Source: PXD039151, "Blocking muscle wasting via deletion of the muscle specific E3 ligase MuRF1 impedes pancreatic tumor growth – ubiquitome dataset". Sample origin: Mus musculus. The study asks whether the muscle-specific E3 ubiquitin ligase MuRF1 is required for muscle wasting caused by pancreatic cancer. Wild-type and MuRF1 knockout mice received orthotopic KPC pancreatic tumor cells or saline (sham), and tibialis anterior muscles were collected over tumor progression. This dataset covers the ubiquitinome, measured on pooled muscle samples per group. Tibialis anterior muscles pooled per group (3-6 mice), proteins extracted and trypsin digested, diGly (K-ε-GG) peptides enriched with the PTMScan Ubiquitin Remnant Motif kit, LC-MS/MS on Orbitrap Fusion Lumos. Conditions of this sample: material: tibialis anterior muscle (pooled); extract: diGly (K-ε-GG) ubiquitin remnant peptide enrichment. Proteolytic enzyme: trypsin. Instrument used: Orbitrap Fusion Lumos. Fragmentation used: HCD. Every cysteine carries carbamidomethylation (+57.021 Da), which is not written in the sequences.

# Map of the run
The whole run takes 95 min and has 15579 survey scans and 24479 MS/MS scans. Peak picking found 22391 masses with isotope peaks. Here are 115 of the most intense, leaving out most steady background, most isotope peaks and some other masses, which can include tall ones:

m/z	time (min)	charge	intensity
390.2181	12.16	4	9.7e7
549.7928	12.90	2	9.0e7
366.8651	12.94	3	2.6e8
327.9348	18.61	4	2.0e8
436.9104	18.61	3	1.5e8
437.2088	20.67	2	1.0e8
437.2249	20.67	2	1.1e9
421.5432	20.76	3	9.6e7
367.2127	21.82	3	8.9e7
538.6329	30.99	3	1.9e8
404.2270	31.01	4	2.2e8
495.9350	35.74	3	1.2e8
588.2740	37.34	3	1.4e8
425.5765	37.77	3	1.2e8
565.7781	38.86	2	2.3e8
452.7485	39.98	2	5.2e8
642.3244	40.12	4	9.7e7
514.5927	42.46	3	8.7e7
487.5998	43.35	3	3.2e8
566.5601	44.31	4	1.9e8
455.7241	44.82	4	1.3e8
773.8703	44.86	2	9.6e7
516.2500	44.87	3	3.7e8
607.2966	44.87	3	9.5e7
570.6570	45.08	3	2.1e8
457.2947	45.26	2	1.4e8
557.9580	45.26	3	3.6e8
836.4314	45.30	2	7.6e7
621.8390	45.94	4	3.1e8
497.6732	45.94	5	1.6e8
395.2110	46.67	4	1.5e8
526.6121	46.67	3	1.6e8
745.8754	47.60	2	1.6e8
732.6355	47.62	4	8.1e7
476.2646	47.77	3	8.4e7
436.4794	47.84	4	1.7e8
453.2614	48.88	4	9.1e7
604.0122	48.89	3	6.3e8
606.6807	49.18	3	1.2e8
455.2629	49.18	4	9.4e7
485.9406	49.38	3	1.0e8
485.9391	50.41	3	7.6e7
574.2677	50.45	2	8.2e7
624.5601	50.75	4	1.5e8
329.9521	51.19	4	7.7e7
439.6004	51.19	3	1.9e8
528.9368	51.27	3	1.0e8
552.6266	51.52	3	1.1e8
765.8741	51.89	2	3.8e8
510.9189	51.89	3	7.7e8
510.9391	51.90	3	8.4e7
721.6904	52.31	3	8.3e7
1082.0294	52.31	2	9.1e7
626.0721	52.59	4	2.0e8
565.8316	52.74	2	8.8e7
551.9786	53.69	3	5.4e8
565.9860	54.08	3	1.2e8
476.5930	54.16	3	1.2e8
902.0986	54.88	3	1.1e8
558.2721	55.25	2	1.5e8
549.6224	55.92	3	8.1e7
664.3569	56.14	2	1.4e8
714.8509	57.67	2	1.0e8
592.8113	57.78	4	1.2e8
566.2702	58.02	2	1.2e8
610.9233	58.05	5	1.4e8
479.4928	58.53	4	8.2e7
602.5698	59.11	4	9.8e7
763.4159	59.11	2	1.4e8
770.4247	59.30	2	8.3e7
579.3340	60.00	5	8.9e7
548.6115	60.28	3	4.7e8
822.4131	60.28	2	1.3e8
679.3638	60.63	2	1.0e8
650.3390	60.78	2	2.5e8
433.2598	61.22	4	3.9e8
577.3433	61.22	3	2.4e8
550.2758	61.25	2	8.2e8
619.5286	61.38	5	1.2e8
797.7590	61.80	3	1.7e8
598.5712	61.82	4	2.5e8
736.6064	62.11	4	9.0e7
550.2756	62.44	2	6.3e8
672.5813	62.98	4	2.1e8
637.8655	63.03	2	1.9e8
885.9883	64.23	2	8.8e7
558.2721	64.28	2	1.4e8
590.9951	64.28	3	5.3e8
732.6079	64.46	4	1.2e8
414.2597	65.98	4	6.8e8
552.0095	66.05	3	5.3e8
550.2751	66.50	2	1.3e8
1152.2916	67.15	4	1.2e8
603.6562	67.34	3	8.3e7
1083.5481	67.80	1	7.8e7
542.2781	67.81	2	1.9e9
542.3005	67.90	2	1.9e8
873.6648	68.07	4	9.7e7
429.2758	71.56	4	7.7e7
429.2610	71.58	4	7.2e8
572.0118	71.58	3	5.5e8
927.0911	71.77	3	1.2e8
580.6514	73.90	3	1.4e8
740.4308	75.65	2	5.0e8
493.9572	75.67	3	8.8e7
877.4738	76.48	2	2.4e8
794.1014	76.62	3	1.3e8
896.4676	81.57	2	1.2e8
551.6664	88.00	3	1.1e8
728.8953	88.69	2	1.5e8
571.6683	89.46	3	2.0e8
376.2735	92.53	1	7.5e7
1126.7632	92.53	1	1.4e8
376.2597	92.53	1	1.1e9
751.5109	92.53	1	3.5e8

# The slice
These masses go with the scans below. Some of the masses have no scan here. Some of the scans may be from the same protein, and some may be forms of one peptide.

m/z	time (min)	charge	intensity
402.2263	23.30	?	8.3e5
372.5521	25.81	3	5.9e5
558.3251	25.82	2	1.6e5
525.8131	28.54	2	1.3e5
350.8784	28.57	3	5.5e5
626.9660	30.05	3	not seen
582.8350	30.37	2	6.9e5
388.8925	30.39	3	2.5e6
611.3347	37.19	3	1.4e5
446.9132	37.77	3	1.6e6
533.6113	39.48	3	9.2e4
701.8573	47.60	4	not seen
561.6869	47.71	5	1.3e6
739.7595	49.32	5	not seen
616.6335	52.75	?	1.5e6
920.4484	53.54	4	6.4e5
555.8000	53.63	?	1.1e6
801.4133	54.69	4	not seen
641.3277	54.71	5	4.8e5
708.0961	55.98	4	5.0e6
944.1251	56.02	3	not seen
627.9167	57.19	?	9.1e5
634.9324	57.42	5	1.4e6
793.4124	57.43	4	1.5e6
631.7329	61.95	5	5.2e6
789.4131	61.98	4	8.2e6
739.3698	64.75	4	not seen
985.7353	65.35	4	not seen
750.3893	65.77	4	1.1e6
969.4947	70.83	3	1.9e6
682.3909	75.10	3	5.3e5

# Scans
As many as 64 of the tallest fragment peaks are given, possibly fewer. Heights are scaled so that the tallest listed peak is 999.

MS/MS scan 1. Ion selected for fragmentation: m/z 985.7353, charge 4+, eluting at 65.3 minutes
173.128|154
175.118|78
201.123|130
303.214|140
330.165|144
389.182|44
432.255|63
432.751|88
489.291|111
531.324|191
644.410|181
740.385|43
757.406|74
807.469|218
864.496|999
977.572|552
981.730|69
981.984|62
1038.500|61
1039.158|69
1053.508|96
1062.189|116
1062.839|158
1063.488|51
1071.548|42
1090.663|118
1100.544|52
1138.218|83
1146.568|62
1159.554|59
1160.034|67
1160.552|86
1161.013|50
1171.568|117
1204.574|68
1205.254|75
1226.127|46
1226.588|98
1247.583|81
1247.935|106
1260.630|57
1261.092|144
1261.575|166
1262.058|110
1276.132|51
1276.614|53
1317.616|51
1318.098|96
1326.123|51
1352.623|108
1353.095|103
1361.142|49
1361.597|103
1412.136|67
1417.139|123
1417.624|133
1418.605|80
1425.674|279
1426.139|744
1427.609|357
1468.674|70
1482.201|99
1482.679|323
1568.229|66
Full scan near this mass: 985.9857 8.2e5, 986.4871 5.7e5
Plausible peptides:
* SLEVTNIAKDSMTVCWNRPDSDGGSEIIGYIVEKR [secure]
Protein: Titin (Ttn, A2ASS6)
Assignments:
a2	173.128
y1	175.118
b2	201.123
y2	303.214
b3	330.165
y3	432.255
y7^2	432.751
y8^2	489.291
y4	531.324
y5	644.410
b7-NH3	740.385
b7	757.406
y6	807.469
y7	864.496
y8	977.572
b18^2	1053.508
y9	1090.663
b20^2	1159.554
b24^2	1317.616
b26-NH3^2	1417.139

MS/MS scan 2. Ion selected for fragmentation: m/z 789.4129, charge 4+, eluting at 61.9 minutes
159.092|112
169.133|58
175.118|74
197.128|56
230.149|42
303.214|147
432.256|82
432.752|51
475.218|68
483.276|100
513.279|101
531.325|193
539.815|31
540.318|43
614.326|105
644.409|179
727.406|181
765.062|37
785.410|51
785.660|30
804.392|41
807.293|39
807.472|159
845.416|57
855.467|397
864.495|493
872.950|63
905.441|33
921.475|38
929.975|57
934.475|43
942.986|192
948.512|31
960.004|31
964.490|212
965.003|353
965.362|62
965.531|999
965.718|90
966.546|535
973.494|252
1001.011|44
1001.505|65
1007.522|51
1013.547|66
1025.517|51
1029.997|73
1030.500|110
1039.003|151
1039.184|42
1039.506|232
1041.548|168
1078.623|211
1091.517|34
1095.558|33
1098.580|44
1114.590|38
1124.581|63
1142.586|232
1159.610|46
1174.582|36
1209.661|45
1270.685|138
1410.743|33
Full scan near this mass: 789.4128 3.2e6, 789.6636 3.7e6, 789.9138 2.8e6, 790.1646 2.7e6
Plausible peptides:
* RNEITLQWTKPVYDGGSMITGYIVEKR [secure]
Protein: Titin (Ttn, A2ASS6)
Assignments:
imm(W)	159.092
internal PV-CO	169.133
y1	175.118
internal PV	197.128
internal TK	230.149
y2	303.214
y3	432.256
y7^2	432.752
internal PVYD	475.218
y8^2	483.276
b4	513.279
y4	531.325
y9^2	539.815
b5	614.326
y5	644.409
b6	727.406
y6	807.472
b7	855.467
y7	864.495
b14^2	872.950
b16-NH3^2	921.475
b16^2	929.975
y17-NH3^2	934.475
y17^2	942.986
y8-NH3	948.512
b17-H2O^2	964.490
y8	965.531
b17^2	973.494
a8	1013.547
b18-H2O^2	1029.997
b18-NH3^2	1030.500
b18^2	1039.003
b18^2 iso1	1039.506
b8	1041.548
y9	1078.623
b19^2	1095.558
b9-H2O	1124.581
b9	1142.586
b21^2	1174.582
y10	1209.661
b10	1270.685
y13	1410.743

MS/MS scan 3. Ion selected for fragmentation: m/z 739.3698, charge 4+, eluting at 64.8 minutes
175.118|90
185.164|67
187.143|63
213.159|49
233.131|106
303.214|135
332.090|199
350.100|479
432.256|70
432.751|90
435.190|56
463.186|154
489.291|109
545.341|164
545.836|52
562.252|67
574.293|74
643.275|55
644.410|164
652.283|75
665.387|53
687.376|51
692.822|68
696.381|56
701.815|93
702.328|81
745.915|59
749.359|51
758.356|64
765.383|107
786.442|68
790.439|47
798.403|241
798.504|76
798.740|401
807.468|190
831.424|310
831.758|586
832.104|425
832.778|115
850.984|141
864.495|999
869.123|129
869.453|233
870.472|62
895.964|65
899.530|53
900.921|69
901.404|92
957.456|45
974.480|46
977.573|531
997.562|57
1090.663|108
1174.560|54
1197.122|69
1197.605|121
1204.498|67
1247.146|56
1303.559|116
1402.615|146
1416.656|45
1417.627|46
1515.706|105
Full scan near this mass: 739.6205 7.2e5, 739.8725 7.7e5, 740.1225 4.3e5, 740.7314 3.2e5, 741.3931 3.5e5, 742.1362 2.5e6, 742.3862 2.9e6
Plausible peptides:
* DSM(+15.99)IVVW(+31.99)ERPASDGGSEILGYVLEKR [favoured]
Protein: Titin (Ttn, A2ASS6), if the peptide is right
Assignments:
y1	175.118
internal IV-CO	185.164
internal IV	213.159
y2	303.214
b3-H2O	332.090
b3	350.100
y3	432.256
y7^2	432.751
a4	435.190
b4	463.186
y8^2	489.291
y4	545.341
y9^2	545.836
b5	562.252
y5	644.410
b12-NH3^2	701.815
y20^3	765.383
y6-NH3	790.439
y21^3	798.403
y21^3 iso1	798.740
y6	807.468
y22^3	831.424
y22^3 iso1	831.758
y7	864.495
y23^3	869.123
y23^3 iso1	869.453
y17^2	895.964
y8	977.573
y9	1090.663
y21^2	1197.122
b12-NH3	1402.615

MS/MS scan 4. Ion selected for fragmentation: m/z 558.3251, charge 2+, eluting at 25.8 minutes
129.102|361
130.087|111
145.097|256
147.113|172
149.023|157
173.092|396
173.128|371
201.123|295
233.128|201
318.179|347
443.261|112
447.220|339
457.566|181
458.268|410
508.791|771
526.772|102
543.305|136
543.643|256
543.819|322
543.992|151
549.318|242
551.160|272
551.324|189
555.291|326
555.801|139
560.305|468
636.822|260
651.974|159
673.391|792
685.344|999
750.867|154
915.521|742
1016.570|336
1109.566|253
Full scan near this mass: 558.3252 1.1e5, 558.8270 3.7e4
Plausible peptides:
* VTK(+114.04)LLEGNK [secure]
Protein: Titin (Ttn, A2ASS6)
Assignments:
y1-H2O	129.102
y1-NH3	130.087
y1	147.113
a2	173.128
b2	201.123
y3	318.179
b3	443.261
y4	447.220
y7^2	458.268
y8^2	508.791
prec-H2O^2	549.318
y5	560.305
y6	673.391
y7	915.521
y8	1016.570

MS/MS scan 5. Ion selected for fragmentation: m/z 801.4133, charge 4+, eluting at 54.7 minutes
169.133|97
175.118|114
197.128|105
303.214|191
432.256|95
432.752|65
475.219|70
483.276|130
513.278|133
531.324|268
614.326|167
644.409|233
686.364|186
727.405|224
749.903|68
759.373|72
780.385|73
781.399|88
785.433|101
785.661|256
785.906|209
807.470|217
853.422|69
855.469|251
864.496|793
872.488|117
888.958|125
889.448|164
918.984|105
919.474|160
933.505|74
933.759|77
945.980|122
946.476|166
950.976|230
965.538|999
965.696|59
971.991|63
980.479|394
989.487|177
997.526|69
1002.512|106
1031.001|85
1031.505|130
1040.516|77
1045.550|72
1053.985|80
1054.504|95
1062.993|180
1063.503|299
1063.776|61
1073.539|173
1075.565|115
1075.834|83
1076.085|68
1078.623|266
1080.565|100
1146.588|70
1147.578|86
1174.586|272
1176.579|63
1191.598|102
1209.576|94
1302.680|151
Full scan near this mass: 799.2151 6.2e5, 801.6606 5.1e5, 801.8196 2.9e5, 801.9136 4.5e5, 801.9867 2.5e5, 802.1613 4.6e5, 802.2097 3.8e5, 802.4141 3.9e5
Relative to scan 2, this peptide measures about 48.00 Da heavier. The peaks in common include that scan's y4, y5, y6, y7, y7^2, y8, y8^2 and y9. Shifted by that mass, divided by the ion's charge: scan 2's b18^2 to 1062.993.
Plausible peptides:
* RNEITLQW(+31.99)TKPVYDGGSM(+15.99)ITGYIVEKR [probable]
Protein: Titin (Ttn, A2ASS6)
Assignments:
internal PV-CO	169.133
y1	175.118
internal PV	197.128
y2	303.214
y3	432.256
y7^2	432.752
internal PVYD	475.219
y8^2	483.276
b4	513.278
y4	531.324
b5	614.326
y5	644.409
b6	727.405
b12^2	749.903
b20^3	780.385
y6	807.470
b7	855.469
y7	864.496
b14^2	888.958
y17-CH4SO^2	918.984
b16^2	945.980
b16^2 iso1	946.476
y17^2	950.976
y8	965.538
b17-H2O^2	980.479
b17^2	989.487
b18-NH3^2	1054.504
b18^2	1062.993
b18^2 iso1	1063.503
b8	1073.539
y9	1078.623
a9	1146.588
b9	1174.586
b10	1302.680

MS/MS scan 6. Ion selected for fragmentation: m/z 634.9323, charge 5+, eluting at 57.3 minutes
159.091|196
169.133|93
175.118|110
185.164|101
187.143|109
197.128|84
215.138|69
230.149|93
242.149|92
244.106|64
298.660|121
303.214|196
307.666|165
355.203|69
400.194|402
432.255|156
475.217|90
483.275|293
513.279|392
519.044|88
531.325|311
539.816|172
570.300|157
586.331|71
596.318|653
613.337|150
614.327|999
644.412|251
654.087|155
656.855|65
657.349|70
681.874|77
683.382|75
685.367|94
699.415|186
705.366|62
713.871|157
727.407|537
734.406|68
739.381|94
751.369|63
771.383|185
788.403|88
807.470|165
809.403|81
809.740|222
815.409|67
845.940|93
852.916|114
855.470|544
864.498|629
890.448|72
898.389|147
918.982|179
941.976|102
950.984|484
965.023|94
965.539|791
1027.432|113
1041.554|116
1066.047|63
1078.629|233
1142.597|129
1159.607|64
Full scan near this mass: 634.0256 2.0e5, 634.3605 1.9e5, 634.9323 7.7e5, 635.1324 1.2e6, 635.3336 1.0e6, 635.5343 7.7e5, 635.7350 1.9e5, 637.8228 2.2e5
Relative to scan 2, this peptide measures about 16.00 Da heavier. Shared peaks include scan 2's y4, y5, y6, y7, y8, y8^2, y9 and y9^2. Moved by the same mass, divided by the ion's charge: that scan's y17^2 to 950.984.
Plausible peptides:
* RNEITLQWTKPVYDGGSM(+15.99)ITGYIVEKR [secure]
Protein: Titin (Ttn, A2ASS6)
Assignments:
imm(W)	159.091
internal PV-CO	169.133
y1	175.118
internal IT-CO	187.143
internal PV	197.128
internal IT	215.138
internal TK	230.149
internal LQ	242.149
b5-H2O^2	298.660
y2	303.214
b5^2	307.666
b6-H2O^2	355.203
b3	400.194
y3	432.255
internal PVYD	475.217
y8^2	483.275
b4	513.279
y4	531.325
y9^2	539.816
a5	586.331
b5-H2O	596.318
y10^2	613.337
b5	614.327
y5	644.412
y11^2	656.855
y13-CH4SO^2	681.874
y12^2	685.367
a6	699.415
y13-NH3^2	705.366
y13^2	713.871
b6	727.407
y14^2	771.383
y6	807.470
y21^3	815.409
y15^2	852.916
b7	855.470
y7	864.498
y17-CH4SO^2	918.982
y17-H2O^2	941.976
y17^2	950.984
y8	965.539
b8	1041.554
y9	1078.629
b9	1142.597

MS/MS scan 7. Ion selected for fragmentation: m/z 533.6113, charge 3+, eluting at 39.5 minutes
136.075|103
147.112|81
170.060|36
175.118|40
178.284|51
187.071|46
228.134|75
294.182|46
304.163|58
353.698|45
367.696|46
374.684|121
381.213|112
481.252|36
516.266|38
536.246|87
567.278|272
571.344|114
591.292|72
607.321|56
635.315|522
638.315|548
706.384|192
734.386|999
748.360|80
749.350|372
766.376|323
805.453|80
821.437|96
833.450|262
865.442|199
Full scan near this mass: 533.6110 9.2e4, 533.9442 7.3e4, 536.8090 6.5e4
Plausible peptides:
* YRDTVVVQAGESFK [secure]
Protein: Titin (Ttn, A2ASS6)
Assignments:
imm(Y)	136.075
y1	147.112
internal GE	187.071
internal VQ	228.134
y2	294.182
b6^2	367.696
y7-H2O^2	374.684
y3	381.213
b4	536.246
y5	567.278
a5	607.321
b5	635.315
y6	638.315
a6	706.384
b6	734.386
y7-H2O	748.360
y7-NH3	749.350
y7	766.376
a7	805.453
b7	833.450
y8	865.442

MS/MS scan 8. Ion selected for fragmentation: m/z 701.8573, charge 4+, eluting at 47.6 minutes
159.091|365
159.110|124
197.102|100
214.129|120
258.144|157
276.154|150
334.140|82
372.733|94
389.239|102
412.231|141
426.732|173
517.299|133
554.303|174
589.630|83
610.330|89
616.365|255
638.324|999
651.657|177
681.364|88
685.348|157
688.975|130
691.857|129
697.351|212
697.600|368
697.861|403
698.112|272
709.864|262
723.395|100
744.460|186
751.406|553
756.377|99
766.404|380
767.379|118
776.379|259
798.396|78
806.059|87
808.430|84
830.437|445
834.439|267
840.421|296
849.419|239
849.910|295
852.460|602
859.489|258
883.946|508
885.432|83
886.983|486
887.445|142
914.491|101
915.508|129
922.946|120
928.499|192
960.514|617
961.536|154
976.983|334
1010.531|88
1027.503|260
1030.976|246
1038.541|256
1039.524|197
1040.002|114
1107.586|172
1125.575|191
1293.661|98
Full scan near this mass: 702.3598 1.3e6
Plausible peptides:
* GRPTPEITWSKEEGEFTDKVQIEK [secure]
Protein: Titin (Ttn, A2ASS6)
Assignments:
imm(W)	159.091
b2-NH3	197.102
b2	214.129
y2-H2O	258.144
y2	276.154
internal GEF	334.140
y6^2	372.733
y3	389.239
b4	412.231
b8^2	426.732
y4	517.299
y9^2	554.303
y15^3	589.630
a6	610.330
y5	616.365
b6	638.324
y16^3	651.657
y17^3	685.348
b12^2	691.857
prec-H2O^4	697.351
prec-NH3^4	697.600
y6	744.460
b7	751.406
b13^2	756.377
y13-H2O^2	767.379
y13^2	776.379
y20^3	798.396
b21^3	806.059
b8-H2O	834.439
y14^2	840.421
b15^2	849.419
b8	852.460
y7	859.489
y15^2	883.946
b16^2	922.946
y16^2	976.983
y17^2	1027.503
b18^2	1030.976
b9	1038.541
y9	1107.586
b10	1125.575
y11	1293.661

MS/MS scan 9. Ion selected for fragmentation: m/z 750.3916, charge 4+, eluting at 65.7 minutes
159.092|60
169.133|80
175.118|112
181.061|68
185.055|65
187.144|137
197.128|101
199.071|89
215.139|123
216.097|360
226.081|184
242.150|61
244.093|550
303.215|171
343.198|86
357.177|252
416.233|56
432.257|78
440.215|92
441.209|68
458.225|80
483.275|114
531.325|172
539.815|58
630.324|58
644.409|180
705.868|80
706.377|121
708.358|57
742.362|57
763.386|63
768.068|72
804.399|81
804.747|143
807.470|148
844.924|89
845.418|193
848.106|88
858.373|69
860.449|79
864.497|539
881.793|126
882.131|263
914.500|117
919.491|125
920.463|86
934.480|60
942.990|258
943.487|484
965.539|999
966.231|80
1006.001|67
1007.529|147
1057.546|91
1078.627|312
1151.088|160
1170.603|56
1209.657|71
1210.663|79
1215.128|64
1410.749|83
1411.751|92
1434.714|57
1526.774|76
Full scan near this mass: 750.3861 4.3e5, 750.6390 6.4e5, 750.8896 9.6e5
Relative to scan 2, the neutral mass is about 156.09 Da lighter. Shared peaks include scan 2's y7, y8, y8^2, y9, y9^2, y10, y13 and y17^2.
Plausible peptides:
* NEITLQWTKPVYDGGSMITGYIVEKR [secure]
Protein: Titin (Ttn, A2ASS6)
Assignments:
imm(W)	159.092
internal PV-CO	169.133
y1	175.118
internal IT-CO	187.144
internal PV	197.128
internal IT	215.139
a2	216.097
b2-H2O	226.081
internal LQ	242.150
b2	244.093
y2	303.215
internal TLQ	343.198
b3	357.177
y3	432.257
b4-H2O	440.215
b4	458.225
y8^2	483.275
y4	531.325
y9^2	539.815
y5	644.409
y13^2	705.868
y13^2 iso1	706.377
y14^2	763.386
y6	807.470
y15^2	844.924
y7	864.497
y17-NH3^2	934.480
y17^2	942.990
y17^2 iso1	943.487
y8	965.539
y19^2	1057.546
y9	1078.627
y10	1209.657
y10 iso1	1210.663
y13	1410.749
y13 iso1	1411.751

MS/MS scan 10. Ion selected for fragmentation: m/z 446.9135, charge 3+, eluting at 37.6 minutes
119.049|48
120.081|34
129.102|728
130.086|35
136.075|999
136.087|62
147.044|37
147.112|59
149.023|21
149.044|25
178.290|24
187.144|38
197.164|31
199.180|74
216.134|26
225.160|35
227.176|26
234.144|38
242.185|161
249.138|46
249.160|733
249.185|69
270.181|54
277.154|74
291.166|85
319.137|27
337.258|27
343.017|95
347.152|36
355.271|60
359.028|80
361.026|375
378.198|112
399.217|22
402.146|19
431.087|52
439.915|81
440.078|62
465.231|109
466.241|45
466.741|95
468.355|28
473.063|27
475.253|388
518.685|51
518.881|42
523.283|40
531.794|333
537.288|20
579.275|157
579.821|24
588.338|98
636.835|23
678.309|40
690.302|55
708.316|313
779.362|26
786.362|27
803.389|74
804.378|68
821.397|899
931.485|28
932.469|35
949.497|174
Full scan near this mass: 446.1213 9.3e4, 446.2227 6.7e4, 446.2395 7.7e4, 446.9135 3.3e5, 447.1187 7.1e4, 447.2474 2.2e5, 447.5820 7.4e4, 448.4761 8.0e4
Plausible peptides:
* YILKLENSSGSK [secure]
Protein: Titin (Ttn, A2ASS6)
Assignments:
y1-H2O	129.102
y1-NH3	130.086
imm(Y)	136.075
y1	147.112
internal IL-CO	199.180
y2-H2O	216.134
internal IL	227.176
y2	234.144
internal LK	242.185
a2	249.160
b2	277.154
y3	291.166
internal ILK	355.271
y4	378.198
y5	465.231
y9-H2O^2	466.241
y9-NH3^2	466.741
internal ILKL	468.355
y9^2	475.253
y10-NH3^2	523.283
y10^2	531.794
y6	579.275
y11-NH3^2	579.821
y11^2	588.338
y7-H2O	690.302
y7	708.316
y8-H2O	803.389
y8-NH3	804.378
y8	821.397
y9-H2O	931.485
y9-NH3	932.469
y9	949.497

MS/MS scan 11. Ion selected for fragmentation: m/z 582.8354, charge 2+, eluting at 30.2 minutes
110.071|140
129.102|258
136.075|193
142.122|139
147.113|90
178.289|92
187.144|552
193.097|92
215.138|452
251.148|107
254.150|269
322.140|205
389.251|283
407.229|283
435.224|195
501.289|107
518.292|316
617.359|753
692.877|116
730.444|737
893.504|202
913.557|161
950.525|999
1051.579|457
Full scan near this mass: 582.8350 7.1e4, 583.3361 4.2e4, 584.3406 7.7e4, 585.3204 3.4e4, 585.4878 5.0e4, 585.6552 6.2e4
Plausible peptides:
* ITGYIVEK(+114.04)K [secure]
Protein: Titin (Ttn, A2ASS6)
Assignments:
y1-H2O	129.102
imm(Y)	136.075
y1	147.113
a2	187.144
b2	215.138
b3-H2O	254.150
internal TGY	322.140
y2	389.251
a4	407.229
b4	435.224
y3	518.292
y4	617.359
y5	730.444
y6	893.504
y7	950.525
y8	1051.579

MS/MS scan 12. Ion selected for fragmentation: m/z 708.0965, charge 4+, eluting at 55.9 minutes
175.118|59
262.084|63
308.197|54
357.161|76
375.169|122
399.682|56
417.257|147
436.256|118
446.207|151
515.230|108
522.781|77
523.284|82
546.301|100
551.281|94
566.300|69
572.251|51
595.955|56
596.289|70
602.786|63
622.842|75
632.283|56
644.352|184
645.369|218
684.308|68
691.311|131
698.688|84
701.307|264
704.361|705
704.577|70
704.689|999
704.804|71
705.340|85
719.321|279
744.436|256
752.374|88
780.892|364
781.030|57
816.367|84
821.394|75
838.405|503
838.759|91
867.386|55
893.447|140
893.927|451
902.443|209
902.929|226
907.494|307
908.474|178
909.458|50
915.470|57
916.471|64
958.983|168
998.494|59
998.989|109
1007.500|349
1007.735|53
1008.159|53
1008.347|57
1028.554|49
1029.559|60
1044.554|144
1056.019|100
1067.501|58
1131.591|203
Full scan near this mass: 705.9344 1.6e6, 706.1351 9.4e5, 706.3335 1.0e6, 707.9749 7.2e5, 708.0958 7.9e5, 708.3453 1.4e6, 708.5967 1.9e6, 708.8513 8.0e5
Plausible peptides:
* CTLAWSPPLQDGGSDISHYVVEK(+114.04)R [secure]
Protein: Titin (Ttn, A2ASS6)
Assignments:
y1	175.118
b2	262.084
internal PPL	308.197
b3-H2O	357.161
b3	375.169
y2	417.257
internal PPLQ	436.256
b4	446.207
y7^2	522.781
y7^2 iso1	523.284
y3	546.301
internal PPLQD	551.281
y8^2	566.300
y9^2	622.842
b5	632.283
y4	645.369
b6-H2O	701.307
y18^3	704.361
b6	719.321
y5	744.436
y12^2	752.374
y13^2	780.892
b7	816.367
y14^2	838.405
y15-NH3^2	893.927
y15^2	902.443
y6	907.494
y16^2	958.983
y17-H2O^2	998.494
y17-NH3^2	998.989
y17^2	1007.500
y7	1044.554
y18^2	1056.019
y8	1131.591

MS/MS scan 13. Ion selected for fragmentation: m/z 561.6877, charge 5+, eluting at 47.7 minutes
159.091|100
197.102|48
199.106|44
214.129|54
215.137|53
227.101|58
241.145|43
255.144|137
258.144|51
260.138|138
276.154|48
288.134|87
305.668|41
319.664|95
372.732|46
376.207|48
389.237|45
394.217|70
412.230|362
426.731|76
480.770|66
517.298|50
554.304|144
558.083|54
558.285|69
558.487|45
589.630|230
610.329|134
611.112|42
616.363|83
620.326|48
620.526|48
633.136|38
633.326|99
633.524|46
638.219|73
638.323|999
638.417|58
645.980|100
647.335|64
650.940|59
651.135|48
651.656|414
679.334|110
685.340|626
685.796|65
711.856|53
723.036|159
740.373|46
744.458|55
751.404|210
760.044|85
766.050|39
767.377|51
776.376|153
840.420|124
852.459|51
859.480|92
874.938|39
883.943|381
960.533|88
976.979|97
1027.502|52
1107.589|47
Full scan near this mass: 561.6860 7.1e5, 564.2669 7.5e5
Same neutral mass as scan 8, at another charge and at about the same time. Recurring here: that scan's y13^2, y14^2, y15^2, y15^3, y16^2, y16^3, y17^2 and y17^3.
Plausible peptides:
* GRPTPEITWSKEEGEFTDKVQIEK [secure]
Protein: Titin (Ttn, A2ASS6)
Assignments:
imm(W)	159.091
b2-NH3	197.102
internal PT	199.106
b2	214.129
internal IT	215.137
internal PE	227.101
b5^2	255.144
y2-H2O	258.144
internal TW-CO	260.138
y2	276.154
internal TW	288.134
b6^2	319.664
y6^2	372.732
b7^2	376.207
y3	389.237
b4-H2O	394.217
b4	412.230
b8^2	426.731
y8^2	480.770
y4	517.298
y9^2	554.304
prec-H2O^5	558.083
prec-NH3^5	558.285
prec-NH3^5 iso1	558.487
y15^3	589.630
a6	610.329
y5	616.363
b6	638.323
y11^2	647.335
y16^3	651.656
y17^3	685.340
y12^2	711.856
y18^3	723.036
y6	744.458
b7	751.404
y19^3	766.050
y13-H2O^2	767.377
y13^2	776.376
y14^2	840.420
b8	852.459
y7	859.480
y15-H2O^2	874.938
y15^2	883.943
y8	960.533
y16^2	976.979
y17^2	1027.502
y9	1107.589

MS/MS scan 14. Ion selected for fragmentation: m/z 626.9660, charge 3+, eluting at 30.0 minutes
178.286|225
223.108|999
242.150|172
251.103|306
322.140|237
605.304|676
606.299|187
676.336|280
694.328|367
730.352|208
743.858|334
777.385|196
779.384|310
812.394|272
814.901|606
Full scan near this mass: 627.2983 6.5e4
Plausible peptides:
* SYAAVVTNCHK(+114.04)NSWK [favoured]
* SYAAVVTNCHKNSWK(+114.04) [outside chance]
Protein: Titin (Ttn, A2ASS6)
Assignments, taking the likeliest candidate:
a2	223.108
internal AAV	242.150
b2	251.103
b3	322.140
y10^2	694.328
y11^2	743.858
y12^2	779.384
y13^2	814.901

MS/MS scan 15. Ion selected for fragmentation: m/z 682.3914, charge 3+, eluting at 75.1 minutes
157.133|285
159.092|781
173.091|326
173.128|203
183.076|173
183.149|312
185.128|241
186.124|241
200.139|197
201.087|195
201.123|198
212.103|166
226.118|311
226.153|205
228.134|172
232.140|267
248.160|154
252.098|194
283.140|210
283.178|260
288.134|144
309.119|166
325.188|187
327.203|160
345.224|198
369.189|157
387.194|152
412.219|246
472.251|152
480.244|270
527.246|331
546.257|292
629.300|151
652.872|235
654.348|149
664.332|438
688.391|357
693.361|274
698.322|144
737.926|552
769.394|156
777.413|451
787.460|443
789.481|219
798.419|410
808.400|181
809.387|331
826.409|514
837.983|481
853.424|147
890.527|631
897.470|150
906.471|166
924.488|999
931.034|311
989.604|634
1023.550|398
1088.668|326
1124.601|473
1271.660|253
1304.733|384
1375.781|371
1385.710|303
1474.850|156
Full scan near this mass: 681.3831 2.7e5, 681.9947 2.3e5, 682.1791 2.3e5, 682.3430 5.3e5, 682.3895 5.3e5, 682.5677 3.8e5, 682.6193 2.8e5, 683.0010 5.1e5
Plausible peptides:
* LAWTVVASEVVTNSLKVTK [secure]
Protein: Titin (Ttn, A2ASS6)
Assignments:
a2	157.133
imm(W)	159.092
b2	185.128
y2	248.160
b4	472.251
y12^2	652.872
y13^2	688.391
y14^2	737.926
y15^2	787.460
y7	789.481
y16^2	837.983
y8	890.527
y9	989.604
y10	1088.668
y12	1304.733
y13	1375.781
y14	1474.850

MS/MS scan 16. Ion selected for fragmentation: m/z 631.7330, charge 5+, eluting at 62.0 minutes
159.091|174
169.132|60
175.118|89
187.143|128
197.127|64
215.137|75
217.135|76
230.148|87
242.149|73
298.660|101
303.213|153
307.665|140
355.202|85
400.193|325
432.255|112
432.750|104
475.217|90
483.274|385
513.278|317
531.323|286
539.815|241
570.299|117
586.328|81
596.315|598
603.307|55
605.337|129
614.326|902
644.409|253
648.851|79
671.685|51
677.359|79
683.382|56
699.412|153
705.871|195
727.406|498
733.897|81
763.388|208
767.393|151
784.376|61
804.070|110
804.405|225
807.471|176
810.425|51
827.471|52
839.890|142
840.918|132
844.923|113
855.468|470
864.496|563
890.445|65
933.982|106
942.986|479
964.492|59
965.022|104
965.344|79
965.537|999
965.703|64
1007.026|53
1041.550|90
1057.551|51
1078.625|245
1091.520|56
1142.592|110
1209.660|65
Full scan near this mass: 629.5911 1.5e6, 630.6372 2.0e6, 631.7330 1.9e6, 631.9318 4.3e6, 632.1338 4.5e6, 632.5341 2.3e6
Same neutral mass as scan 2, in a different charge state and at about the same time. Shared peaks include that scan's y7, y7^2, y8, y8^2, y9, y9^2, y10 and y17^2.
Plausible peptides:
* RNEITLQWTKPVYDGGSMITGYIVEKR [secure]
Protein: Titin (Ttn, A2ASS6)
Assignments:
imm(W)	159.091
internal PV-CO	169.132
y1	175.118
internal IT-CO	187.143
internal PV	197.127
internal IT	215.137
internal TK	230.148
internal LQ	242.149
b5-H2O^2	298.660
y2	303.213
b5^2	307.665
b6-H2O^2	355.202
b3	400.193
y3	432.255
y7^2	432.750
internal PVYD	475.217
y8^2	483.274
b4	513.278
y4	531.323
y9^2	539.815
a5	586.328
b5-H2O	596.315
y10^2	605.337
b5	614.326
y5	644.409
y11^2	648.851
y18^3	671.685
y12^2	677.359
a6	699.412
y13^2	705.871
b6	727.406
y14^2	763.388
y20^3	767.393
y6	807.471
a7	827.471
y15^2	844.923
b7	855.468
y7	864.496
y17-H2O^2	933.982
y17^2	942.986
b17-H2O^2	964.492
y8	965.537
y18^2	1007.026
b8	1041.550
y19^2	1057.551
y9	1078.625
b9	1142.592
y10	1209.660

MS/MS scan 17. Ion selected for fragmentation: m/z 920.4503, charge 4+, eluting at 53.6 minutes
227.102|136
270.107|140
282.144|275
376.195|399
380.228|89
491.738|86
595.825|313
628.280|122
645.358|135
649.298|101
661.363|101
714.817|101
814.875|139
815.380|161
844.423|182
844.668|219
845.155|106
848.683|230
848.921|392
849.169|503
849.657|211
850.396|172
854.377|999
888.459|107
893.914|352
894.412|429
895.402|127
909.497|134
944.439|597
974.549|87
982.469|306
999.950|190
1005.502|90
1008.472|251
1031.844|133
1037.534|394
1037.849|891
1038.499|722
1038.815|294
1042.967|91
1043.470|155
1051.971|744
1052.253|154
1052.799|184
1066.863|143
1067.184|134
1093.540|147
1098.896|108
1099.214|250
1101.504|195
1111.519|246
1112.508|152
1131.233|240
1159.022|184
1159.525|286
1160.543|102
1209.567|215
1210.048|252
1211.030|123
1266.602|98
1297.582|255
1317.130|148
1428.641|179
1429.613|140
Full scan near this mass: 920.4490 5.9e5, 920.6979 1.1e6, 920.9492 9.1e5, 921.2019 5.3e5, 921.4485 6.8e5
Plausible peptides:
* ASEPPSPPGKVTLTDVSQTSASLMWEKPEHDGGSR [secure]
Protein: Titin (Ttn, A2ASS6)
Assignments:
internal EP	227.102
b3-H2O	270.107
internal PPS	282.144
y4	376.195
internal PPGK	380.228
y9^2	491.738
y6	628.280
y11^2	649.298
y12^2	714.817
y14^2	814.875
y14^2 iso1	815.380
y15^2	850.396
y8	854.377
y16^2	893.914
y16^2 iso1	894.412
y17^2	944.439
y9	982.469
y18-NH3^2	999.950
y18^2	1008.472
y19-H2O^2	1042.967
y19-NH3^2	1043.470
y19^2	1051.971
y20^2	1101.504
y10	1111.519
y32^3	1131.233
y21^2	1159.022
y21^2 iso1	1159.525
y22^2	1209.567
y11	1297.582
y12	1428.641

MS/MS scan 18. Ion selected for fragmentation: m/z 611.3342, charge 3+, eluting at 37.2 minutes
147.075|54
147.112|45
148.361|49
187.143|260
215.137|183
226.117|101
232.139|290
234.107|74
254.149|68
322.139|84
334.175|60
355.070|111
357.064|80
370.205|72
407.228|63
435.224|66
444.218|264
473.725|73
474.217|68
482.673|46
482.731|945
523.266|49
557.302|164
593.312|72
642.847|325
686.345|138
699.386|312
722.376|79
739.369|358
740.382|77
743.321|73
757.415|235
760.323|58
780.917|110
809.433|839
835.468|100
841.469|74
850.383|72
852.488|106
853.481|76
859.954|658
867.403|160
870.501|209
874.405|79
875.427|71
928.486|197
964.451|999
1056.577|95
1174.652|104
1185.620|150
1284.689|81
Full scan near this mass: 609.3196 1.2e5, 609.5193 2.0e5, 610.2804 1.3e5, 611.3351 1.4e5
Relative to scan 11, the neutral mass is about 667.32 Da heavier. The peaks in common include that scan's b2 and b4. Moved by the same mass: that scan's y2 to 1056.577 (y8 here), y3 to 1185.620 (y9 here), y4 to 1284.689 (y10 here).
Plausible peptides:
* ITGYIVEKK(+114.04)ELPDGR [probable]
Protein: Titin (Ttn, A2ASS6)
Assignments:
a2	187.143
b2	215.137
y2	232.139
b3-H2O	254.149
internal TGY	322.139
internal GYI	334.175
a4	407.228
b4	435.224
y4	444.218
y5	557.302
y9^2	593.312
y10^2	642.847
y6	686.345
y11^2	699.386
y12^2	780.917
y13^2	809.433
y14^2	859.954
y7	928.486
y8	1056.577
y9	1185.620
y10	1284.689

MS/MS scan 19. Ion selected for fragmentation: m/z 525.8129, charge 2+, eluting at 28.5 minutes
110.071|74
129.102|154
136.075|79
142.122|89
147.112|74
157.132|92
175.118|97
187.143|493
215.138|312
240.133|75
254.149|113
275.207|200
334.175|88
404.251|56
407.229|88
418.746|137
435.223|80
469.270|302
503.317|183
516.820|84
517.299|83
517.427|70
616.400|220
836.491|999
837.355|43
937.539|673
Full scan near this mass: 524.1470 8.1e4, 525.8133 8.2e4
Against scan 11, the neutral mass is about 114.05 Da lighter. The peaks in common include that scan's b2, b4 and y1. Moved by the same mass: that scan's y2 to 275.207, y3 to 404.251, y4 to 503.317, y5 to 616.400, y7 to 836.491.
Plausible peptides:
* ITGYIVEKK [secure]
Protein: Titin (Ttn, A2ASS6)
Assignments:
y1-H2O	129.102
imm(Y)	136.075
y1	147.112
a2	187.143
b2	215.138
b3-H2O	254.149
y2	275.207
internal GYI	334.175
y3	404.251
a4	407.229
y7^2	418.746
b4	435.223
y8^2	469.270
y4	503.317
prec-NH3^2	517.299
y5	616.400
y7	836.491
y8	937.539

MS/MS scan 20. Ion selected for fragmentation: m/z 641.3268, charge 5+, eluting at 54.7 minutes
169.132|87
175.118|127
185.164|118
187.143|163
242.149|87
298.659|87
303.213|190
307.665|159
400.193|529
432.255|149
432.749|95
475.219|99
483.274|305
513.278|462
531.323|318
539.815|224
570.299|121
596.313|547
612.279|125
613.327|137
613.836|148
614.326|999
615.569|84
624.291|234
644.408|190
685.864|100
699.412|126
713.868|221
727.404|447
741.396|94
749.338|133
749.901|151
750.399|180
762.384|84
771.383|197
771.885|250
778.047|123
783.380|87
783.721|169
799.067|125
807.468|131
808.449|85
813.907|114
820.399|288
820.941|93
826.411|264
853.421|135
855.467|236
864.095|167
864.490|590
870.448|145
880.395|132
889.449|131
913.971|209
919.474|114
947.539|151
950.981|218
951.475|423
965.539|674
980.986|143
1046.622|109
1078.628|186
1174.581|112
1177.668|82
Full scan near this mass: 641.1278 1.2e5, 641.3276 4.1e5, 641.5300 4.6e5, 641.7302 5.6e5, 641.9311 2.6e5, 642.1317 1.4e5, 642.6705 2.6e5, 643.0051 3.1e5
Same neutral mass as scan 5, in a different charge state and at about the same time. The peaks in common include scan 5's y5, y6, y7, y7^2, y8, y8^2, y9 and y17^2.
Plausible peptides:
* RNEITLQW(+31.99)TKPVYDGGSM(+15.99)ITGYIVEKR [probable]
Protein: Titin (Ttn, A2ASS6)
Assignments:
y1	175.118
internal LQ	242.149
b5-H2O^2	298.659
y2	303.213
b5^2	307.665
b3	400.193
y3	432.255
y7^2	432.749
internal PVYD	475.219
y8^2	483.274
b4	513.278
y4	531.323
y9^2	539.815
b5-H2O	596.313
y10^2	613.327
b5	614.326
y5	644.408
a6	699.412
y13^2	713.868
b6	727.404
b12-NH3^2	741.396
b12^2	749.901
b12^2 iso1	750.399
y14-H2O^2	762.384
y14^2	771.383
y14^2 iso1	771.885
y6	807.468
b7	855.467
y7	864.490
y17^2	950.981
y17^2 iso1	951.475
y8	965.539
y9	1078.628
b9	1174.581

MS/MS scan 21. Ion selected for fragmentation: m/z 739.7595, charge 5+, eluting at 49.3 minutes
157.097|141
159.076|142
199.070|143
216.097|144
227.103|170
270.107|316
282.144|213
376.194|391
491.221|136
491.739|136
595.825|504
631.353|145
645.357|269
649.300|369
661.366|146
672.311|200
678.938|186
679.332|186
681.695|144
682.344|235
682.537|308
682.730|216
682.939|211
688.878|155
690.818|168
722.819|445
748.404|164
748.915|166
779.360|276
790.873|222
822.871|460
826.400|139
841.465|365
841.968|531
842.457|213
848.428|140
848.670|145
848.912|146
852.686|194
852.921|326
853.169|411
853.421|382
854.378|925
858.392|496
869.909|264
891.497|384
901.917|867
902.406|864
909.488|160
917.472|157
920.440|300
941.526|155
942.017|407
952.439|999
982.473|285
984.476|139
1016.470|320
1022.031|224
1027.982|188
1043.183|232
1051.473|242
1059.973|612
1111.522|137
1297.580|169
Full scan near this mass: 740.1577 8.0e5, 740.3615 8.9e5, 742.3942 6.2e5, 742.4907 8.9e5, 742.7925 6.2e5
Relative to scan 17, this peptide measures about 15.99 Da heavier. Recurring here: that scan's y4, y8, y9, y9^2, y10, y11 and y11^2. Shifted by that mass, divided by the ion's charge: that scan's y12^2 to 722.819, y14^2 to 822.871, y15^2 to 858.392, y16^2 to 901.917, y17^2 to 952.439.
Plausible peptides:
* ASEPPSPPGKVTLTDVSQTSASLM(+15.99)WEKPEHDGGSR [probable]
Protein: Titin (Ttn, A2ASS6)
Assignments:
b2	159.076
internal SQ	216.097
internal EP	227.103
b3-H2O	270.107
internal PPS	282.144
y4	376.194
y5	491.221
y9^2	491.739
b13^2	631.353
y11^2	649.300
y12-CH4SO^2	690.818
y12^2	722.819
y13^2	779.360
y14-CH4SO^2	790.873
y14^2	822.871
y15-CH4SO^2	826.400
y8	854.378
y15^2	858.392
y16-CH4SO^2	869.909
y16^2	901.917
y17-CH4SO^2	920.440
y17^2	952.439
y9	982.473
y18^2	1016.470
y19-CH4SO^2	1027.982
y19-NH3^2	1051.473
y19^2	1059.973
y10	1111.522
y11	1297.580

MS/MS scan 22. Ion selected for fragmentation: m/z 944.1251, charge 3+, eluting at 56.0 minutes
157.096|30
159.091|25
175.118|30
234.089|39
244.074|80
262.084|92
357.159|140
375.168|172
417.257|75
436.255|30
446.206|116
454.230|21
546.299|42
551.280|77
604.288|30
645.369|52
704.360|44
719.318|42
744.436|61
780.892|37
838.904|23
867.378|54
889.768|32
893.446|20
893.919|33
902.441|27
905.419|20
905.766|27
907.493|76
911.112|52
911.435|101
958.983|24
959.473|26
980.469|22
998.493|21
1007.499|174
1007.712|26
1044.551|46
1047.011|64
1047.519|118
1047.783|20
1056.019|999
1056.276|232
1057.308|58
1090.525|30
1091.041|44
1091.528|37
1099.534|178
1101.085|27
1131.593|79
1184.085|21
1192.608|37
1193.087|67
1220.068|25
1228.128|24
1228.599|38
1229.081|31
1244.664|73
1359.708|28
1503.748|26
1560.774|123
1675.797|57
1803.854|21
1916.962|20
Plausible peptides:
* CTLAWSPPLQDGGSDISHYVVEK(+114.04)R isolated at M+1 [secure]
Protein: Titin (Ttn, A2ASS6)
Assignments:
imm(W)	159.091
y1	175.118
a2	234.089
b2-H2O	244.074
b2	262.084
b3-H2O	357.159
b3	375.168
y2	417.257
internal PPLQ	436.255
b4	446.206
internal PLQD	454.230
y3	546.299
internal PPLQD	551.280
y4	645.369
b6	719.318
y5	744.436
y13^2	780.892
y15-H2O^2	893.446
y15-NH3^2	893.919
y15^2	902.441
y6	907.493
y16^2	958.983
y17-H2O^2	998.493
y17^2	1007.499
y7	1044.551
y18-H2O^2	1047.011
y18-NH3^2	1047.519
y18^2	1056.019
y19-H2O^2	1090.525
y19-NH3^2	1091.041
y19^2	1099.534
y8	1131.593
y20-NH3^2	1184.085
y20^2	1192.608
y21^2	1228.128
y9	1244.664
y10	1359.708
y12	1503.748
y13	1560.774
y14	1675.797
y15	1803.854
y16	1916.962

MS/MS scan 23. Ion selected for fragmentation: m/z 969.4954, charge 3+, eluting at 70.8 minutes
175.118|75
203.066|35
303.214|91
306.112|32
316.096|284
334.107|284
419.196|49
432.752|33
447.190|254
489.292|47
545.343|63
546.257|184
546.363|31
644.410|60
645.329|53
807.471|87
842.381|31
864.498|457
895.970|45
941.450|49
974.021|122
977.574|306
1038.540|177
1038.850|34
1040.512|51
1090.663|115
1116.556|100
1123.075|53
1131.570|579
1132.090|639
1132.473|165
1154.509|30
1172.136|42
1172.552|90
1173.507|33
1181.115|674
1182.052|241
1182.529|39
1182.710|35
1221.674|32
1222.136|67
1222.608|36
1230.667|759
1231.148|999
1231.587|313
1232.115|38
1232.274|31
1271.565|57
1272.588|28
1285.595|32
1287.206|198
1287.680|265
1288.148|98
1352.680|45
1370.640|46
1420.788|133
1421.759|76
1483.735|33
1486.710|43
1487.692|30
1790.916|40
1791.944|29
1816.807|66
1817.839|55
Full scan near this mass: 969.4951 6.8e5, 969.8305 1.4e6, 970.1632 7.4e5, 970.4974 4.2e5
Plausible peptides:
* DSMIVVWERPASDGGSEILGYVLEKR [secure]
Protein: Titin (Ttn, A2ASS6)
Assignments:
y1	175.118
b2	203.066
y2	303.214
a3	306.112
b3-H2O	316.096
b3	334.107
a4	419.196
y7^2	432.752
b4	447.190
y8^2	489.292
y4	545.343
b5	546.257
y5	644.410
b6	645.329
y6	807.471
y7	864.498
y17^2	895.970
y18^2	974.021
y8	977.574
y19^2	1038.540
y9	1090.663
b9	1116.556
y20-NH3^2	1123.075
y20^2	1131.570
b22-H2O^2	1172.552
y21^2	1181.115
y22-NH3^2	1222.136
y22^2	1230.667
y23^2	1287.206
y13	1420.788
b13	1486.710
y17	1790.916
b17	1816.807

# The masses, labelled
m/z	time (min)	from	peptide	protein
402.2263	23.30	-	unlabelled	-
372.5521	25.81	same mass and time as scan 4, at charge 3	VTK(+114.04)LLEGNK	Ttn
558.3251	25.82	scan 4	VTK(+114.04)LLEGNK	Ttn
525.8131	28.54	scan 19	ITGYIVEKK	Ttn
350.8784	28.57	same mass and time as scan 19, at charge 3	ITGYIVEKK	Ttn
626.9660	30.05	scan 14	SYAAVVTNCHK(+114.04)NSWK (site uncertain)	Ttn
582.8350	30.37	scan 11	ITGYIVEK(+114.04)K	Ttn
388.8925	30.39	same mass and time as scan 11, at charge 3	ITGYIVEK(+114.04)K	Ttn
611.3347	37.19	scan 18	ITGYIVEKK(+114.04)ELPDGR	Ttn
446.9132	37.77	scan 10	YILKLENSSGSK	Ttn
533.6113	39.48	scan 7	YRDTVVVQAGESFK	Ttn
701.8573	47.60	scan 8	GRPTPEITWSKEEGEFTDKVQIEK	Ttn
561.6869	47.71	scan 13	GRPTPEITWSKEEGEFTDKVQIEK	Ttn
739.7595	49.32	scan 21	ASEPPSPPGKVTLTDVSQTSASLM(+15.99)WEKPEHDGGSR	Ttn
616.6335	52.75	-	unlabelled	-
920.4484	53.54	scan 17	ASEPPSPPGKVTLTDVSQTSASLMWEKPEHDGGSR	Ttn
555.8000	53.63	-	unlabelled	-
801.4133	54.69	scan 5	RNEITLQW(+31.99)TKPVYDGGSM(+15.99)ITGYIVEKR	Ttn
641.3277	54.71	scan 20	RNEITLQW(+31.99)TKPVYDGGSM(+15.99)ITGYIVEKR	Ttn
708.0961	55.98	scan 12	CTLAWSPPLQDGGSDISHYVVEK(+114.04)R	Ttn
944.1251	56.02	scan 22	CTLAWSPPLQDGGSDISHYVVEK(+114.04)R isolated at M+1	Ttn
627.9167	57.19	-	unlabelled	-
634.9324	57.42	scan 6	RNEITLQWTKPVYDGGSM(+15.99)ITGYIVEKR	Ttn
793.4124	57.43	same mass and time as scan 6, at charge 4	RNEITLQWTKPVYDGGSM(+15.99)ITGYIVEKR	Ttn
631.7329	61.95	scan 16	RNEITLQWTKPVYDGGSMITGYIVEKR	Ttn
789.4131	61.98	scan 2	RNEITLQWTKPVYDGGSMITGYIVEKR	Ttn
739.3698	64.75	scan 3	DSM(+15.99)IVVW(+31.99)ERPASDGGSEILGYVLEKR (uncertain)	Ttn, if the peptide is right
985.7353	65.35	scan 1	SLEVTNIAKDSMTVCWNRPDSDGGSEIIGYIVEKR	Ttn
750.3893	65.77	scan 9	NEITLQWTKPVYDGGSMITGYIVEKR	Ttn
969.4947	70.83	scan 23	DSMIVVWERPASDGGSEILGYVLEKR	Ttn
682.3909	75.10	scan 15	LAWTVVASEVVTNSLKVTK	Ttn

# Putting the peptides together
- Scans 1, 2, 4, 5, 6, 7, 8, 9, 10, 11, 12, 13, 14, 15, 16, 17, 18, 19, 20, 21, 22 and 23: 14 peptides of Titin (Ttn, A2ASS6). These scans cover residues 24259-24273, 24338-24351, 24540-24565, 24868-24882, 25323-25349, 25525-25548, 25553-25577, 25613-25647, 25839-25862, 25882-25893 and 25998-26032 of its 35213 residues. Scan 3 may belong here too.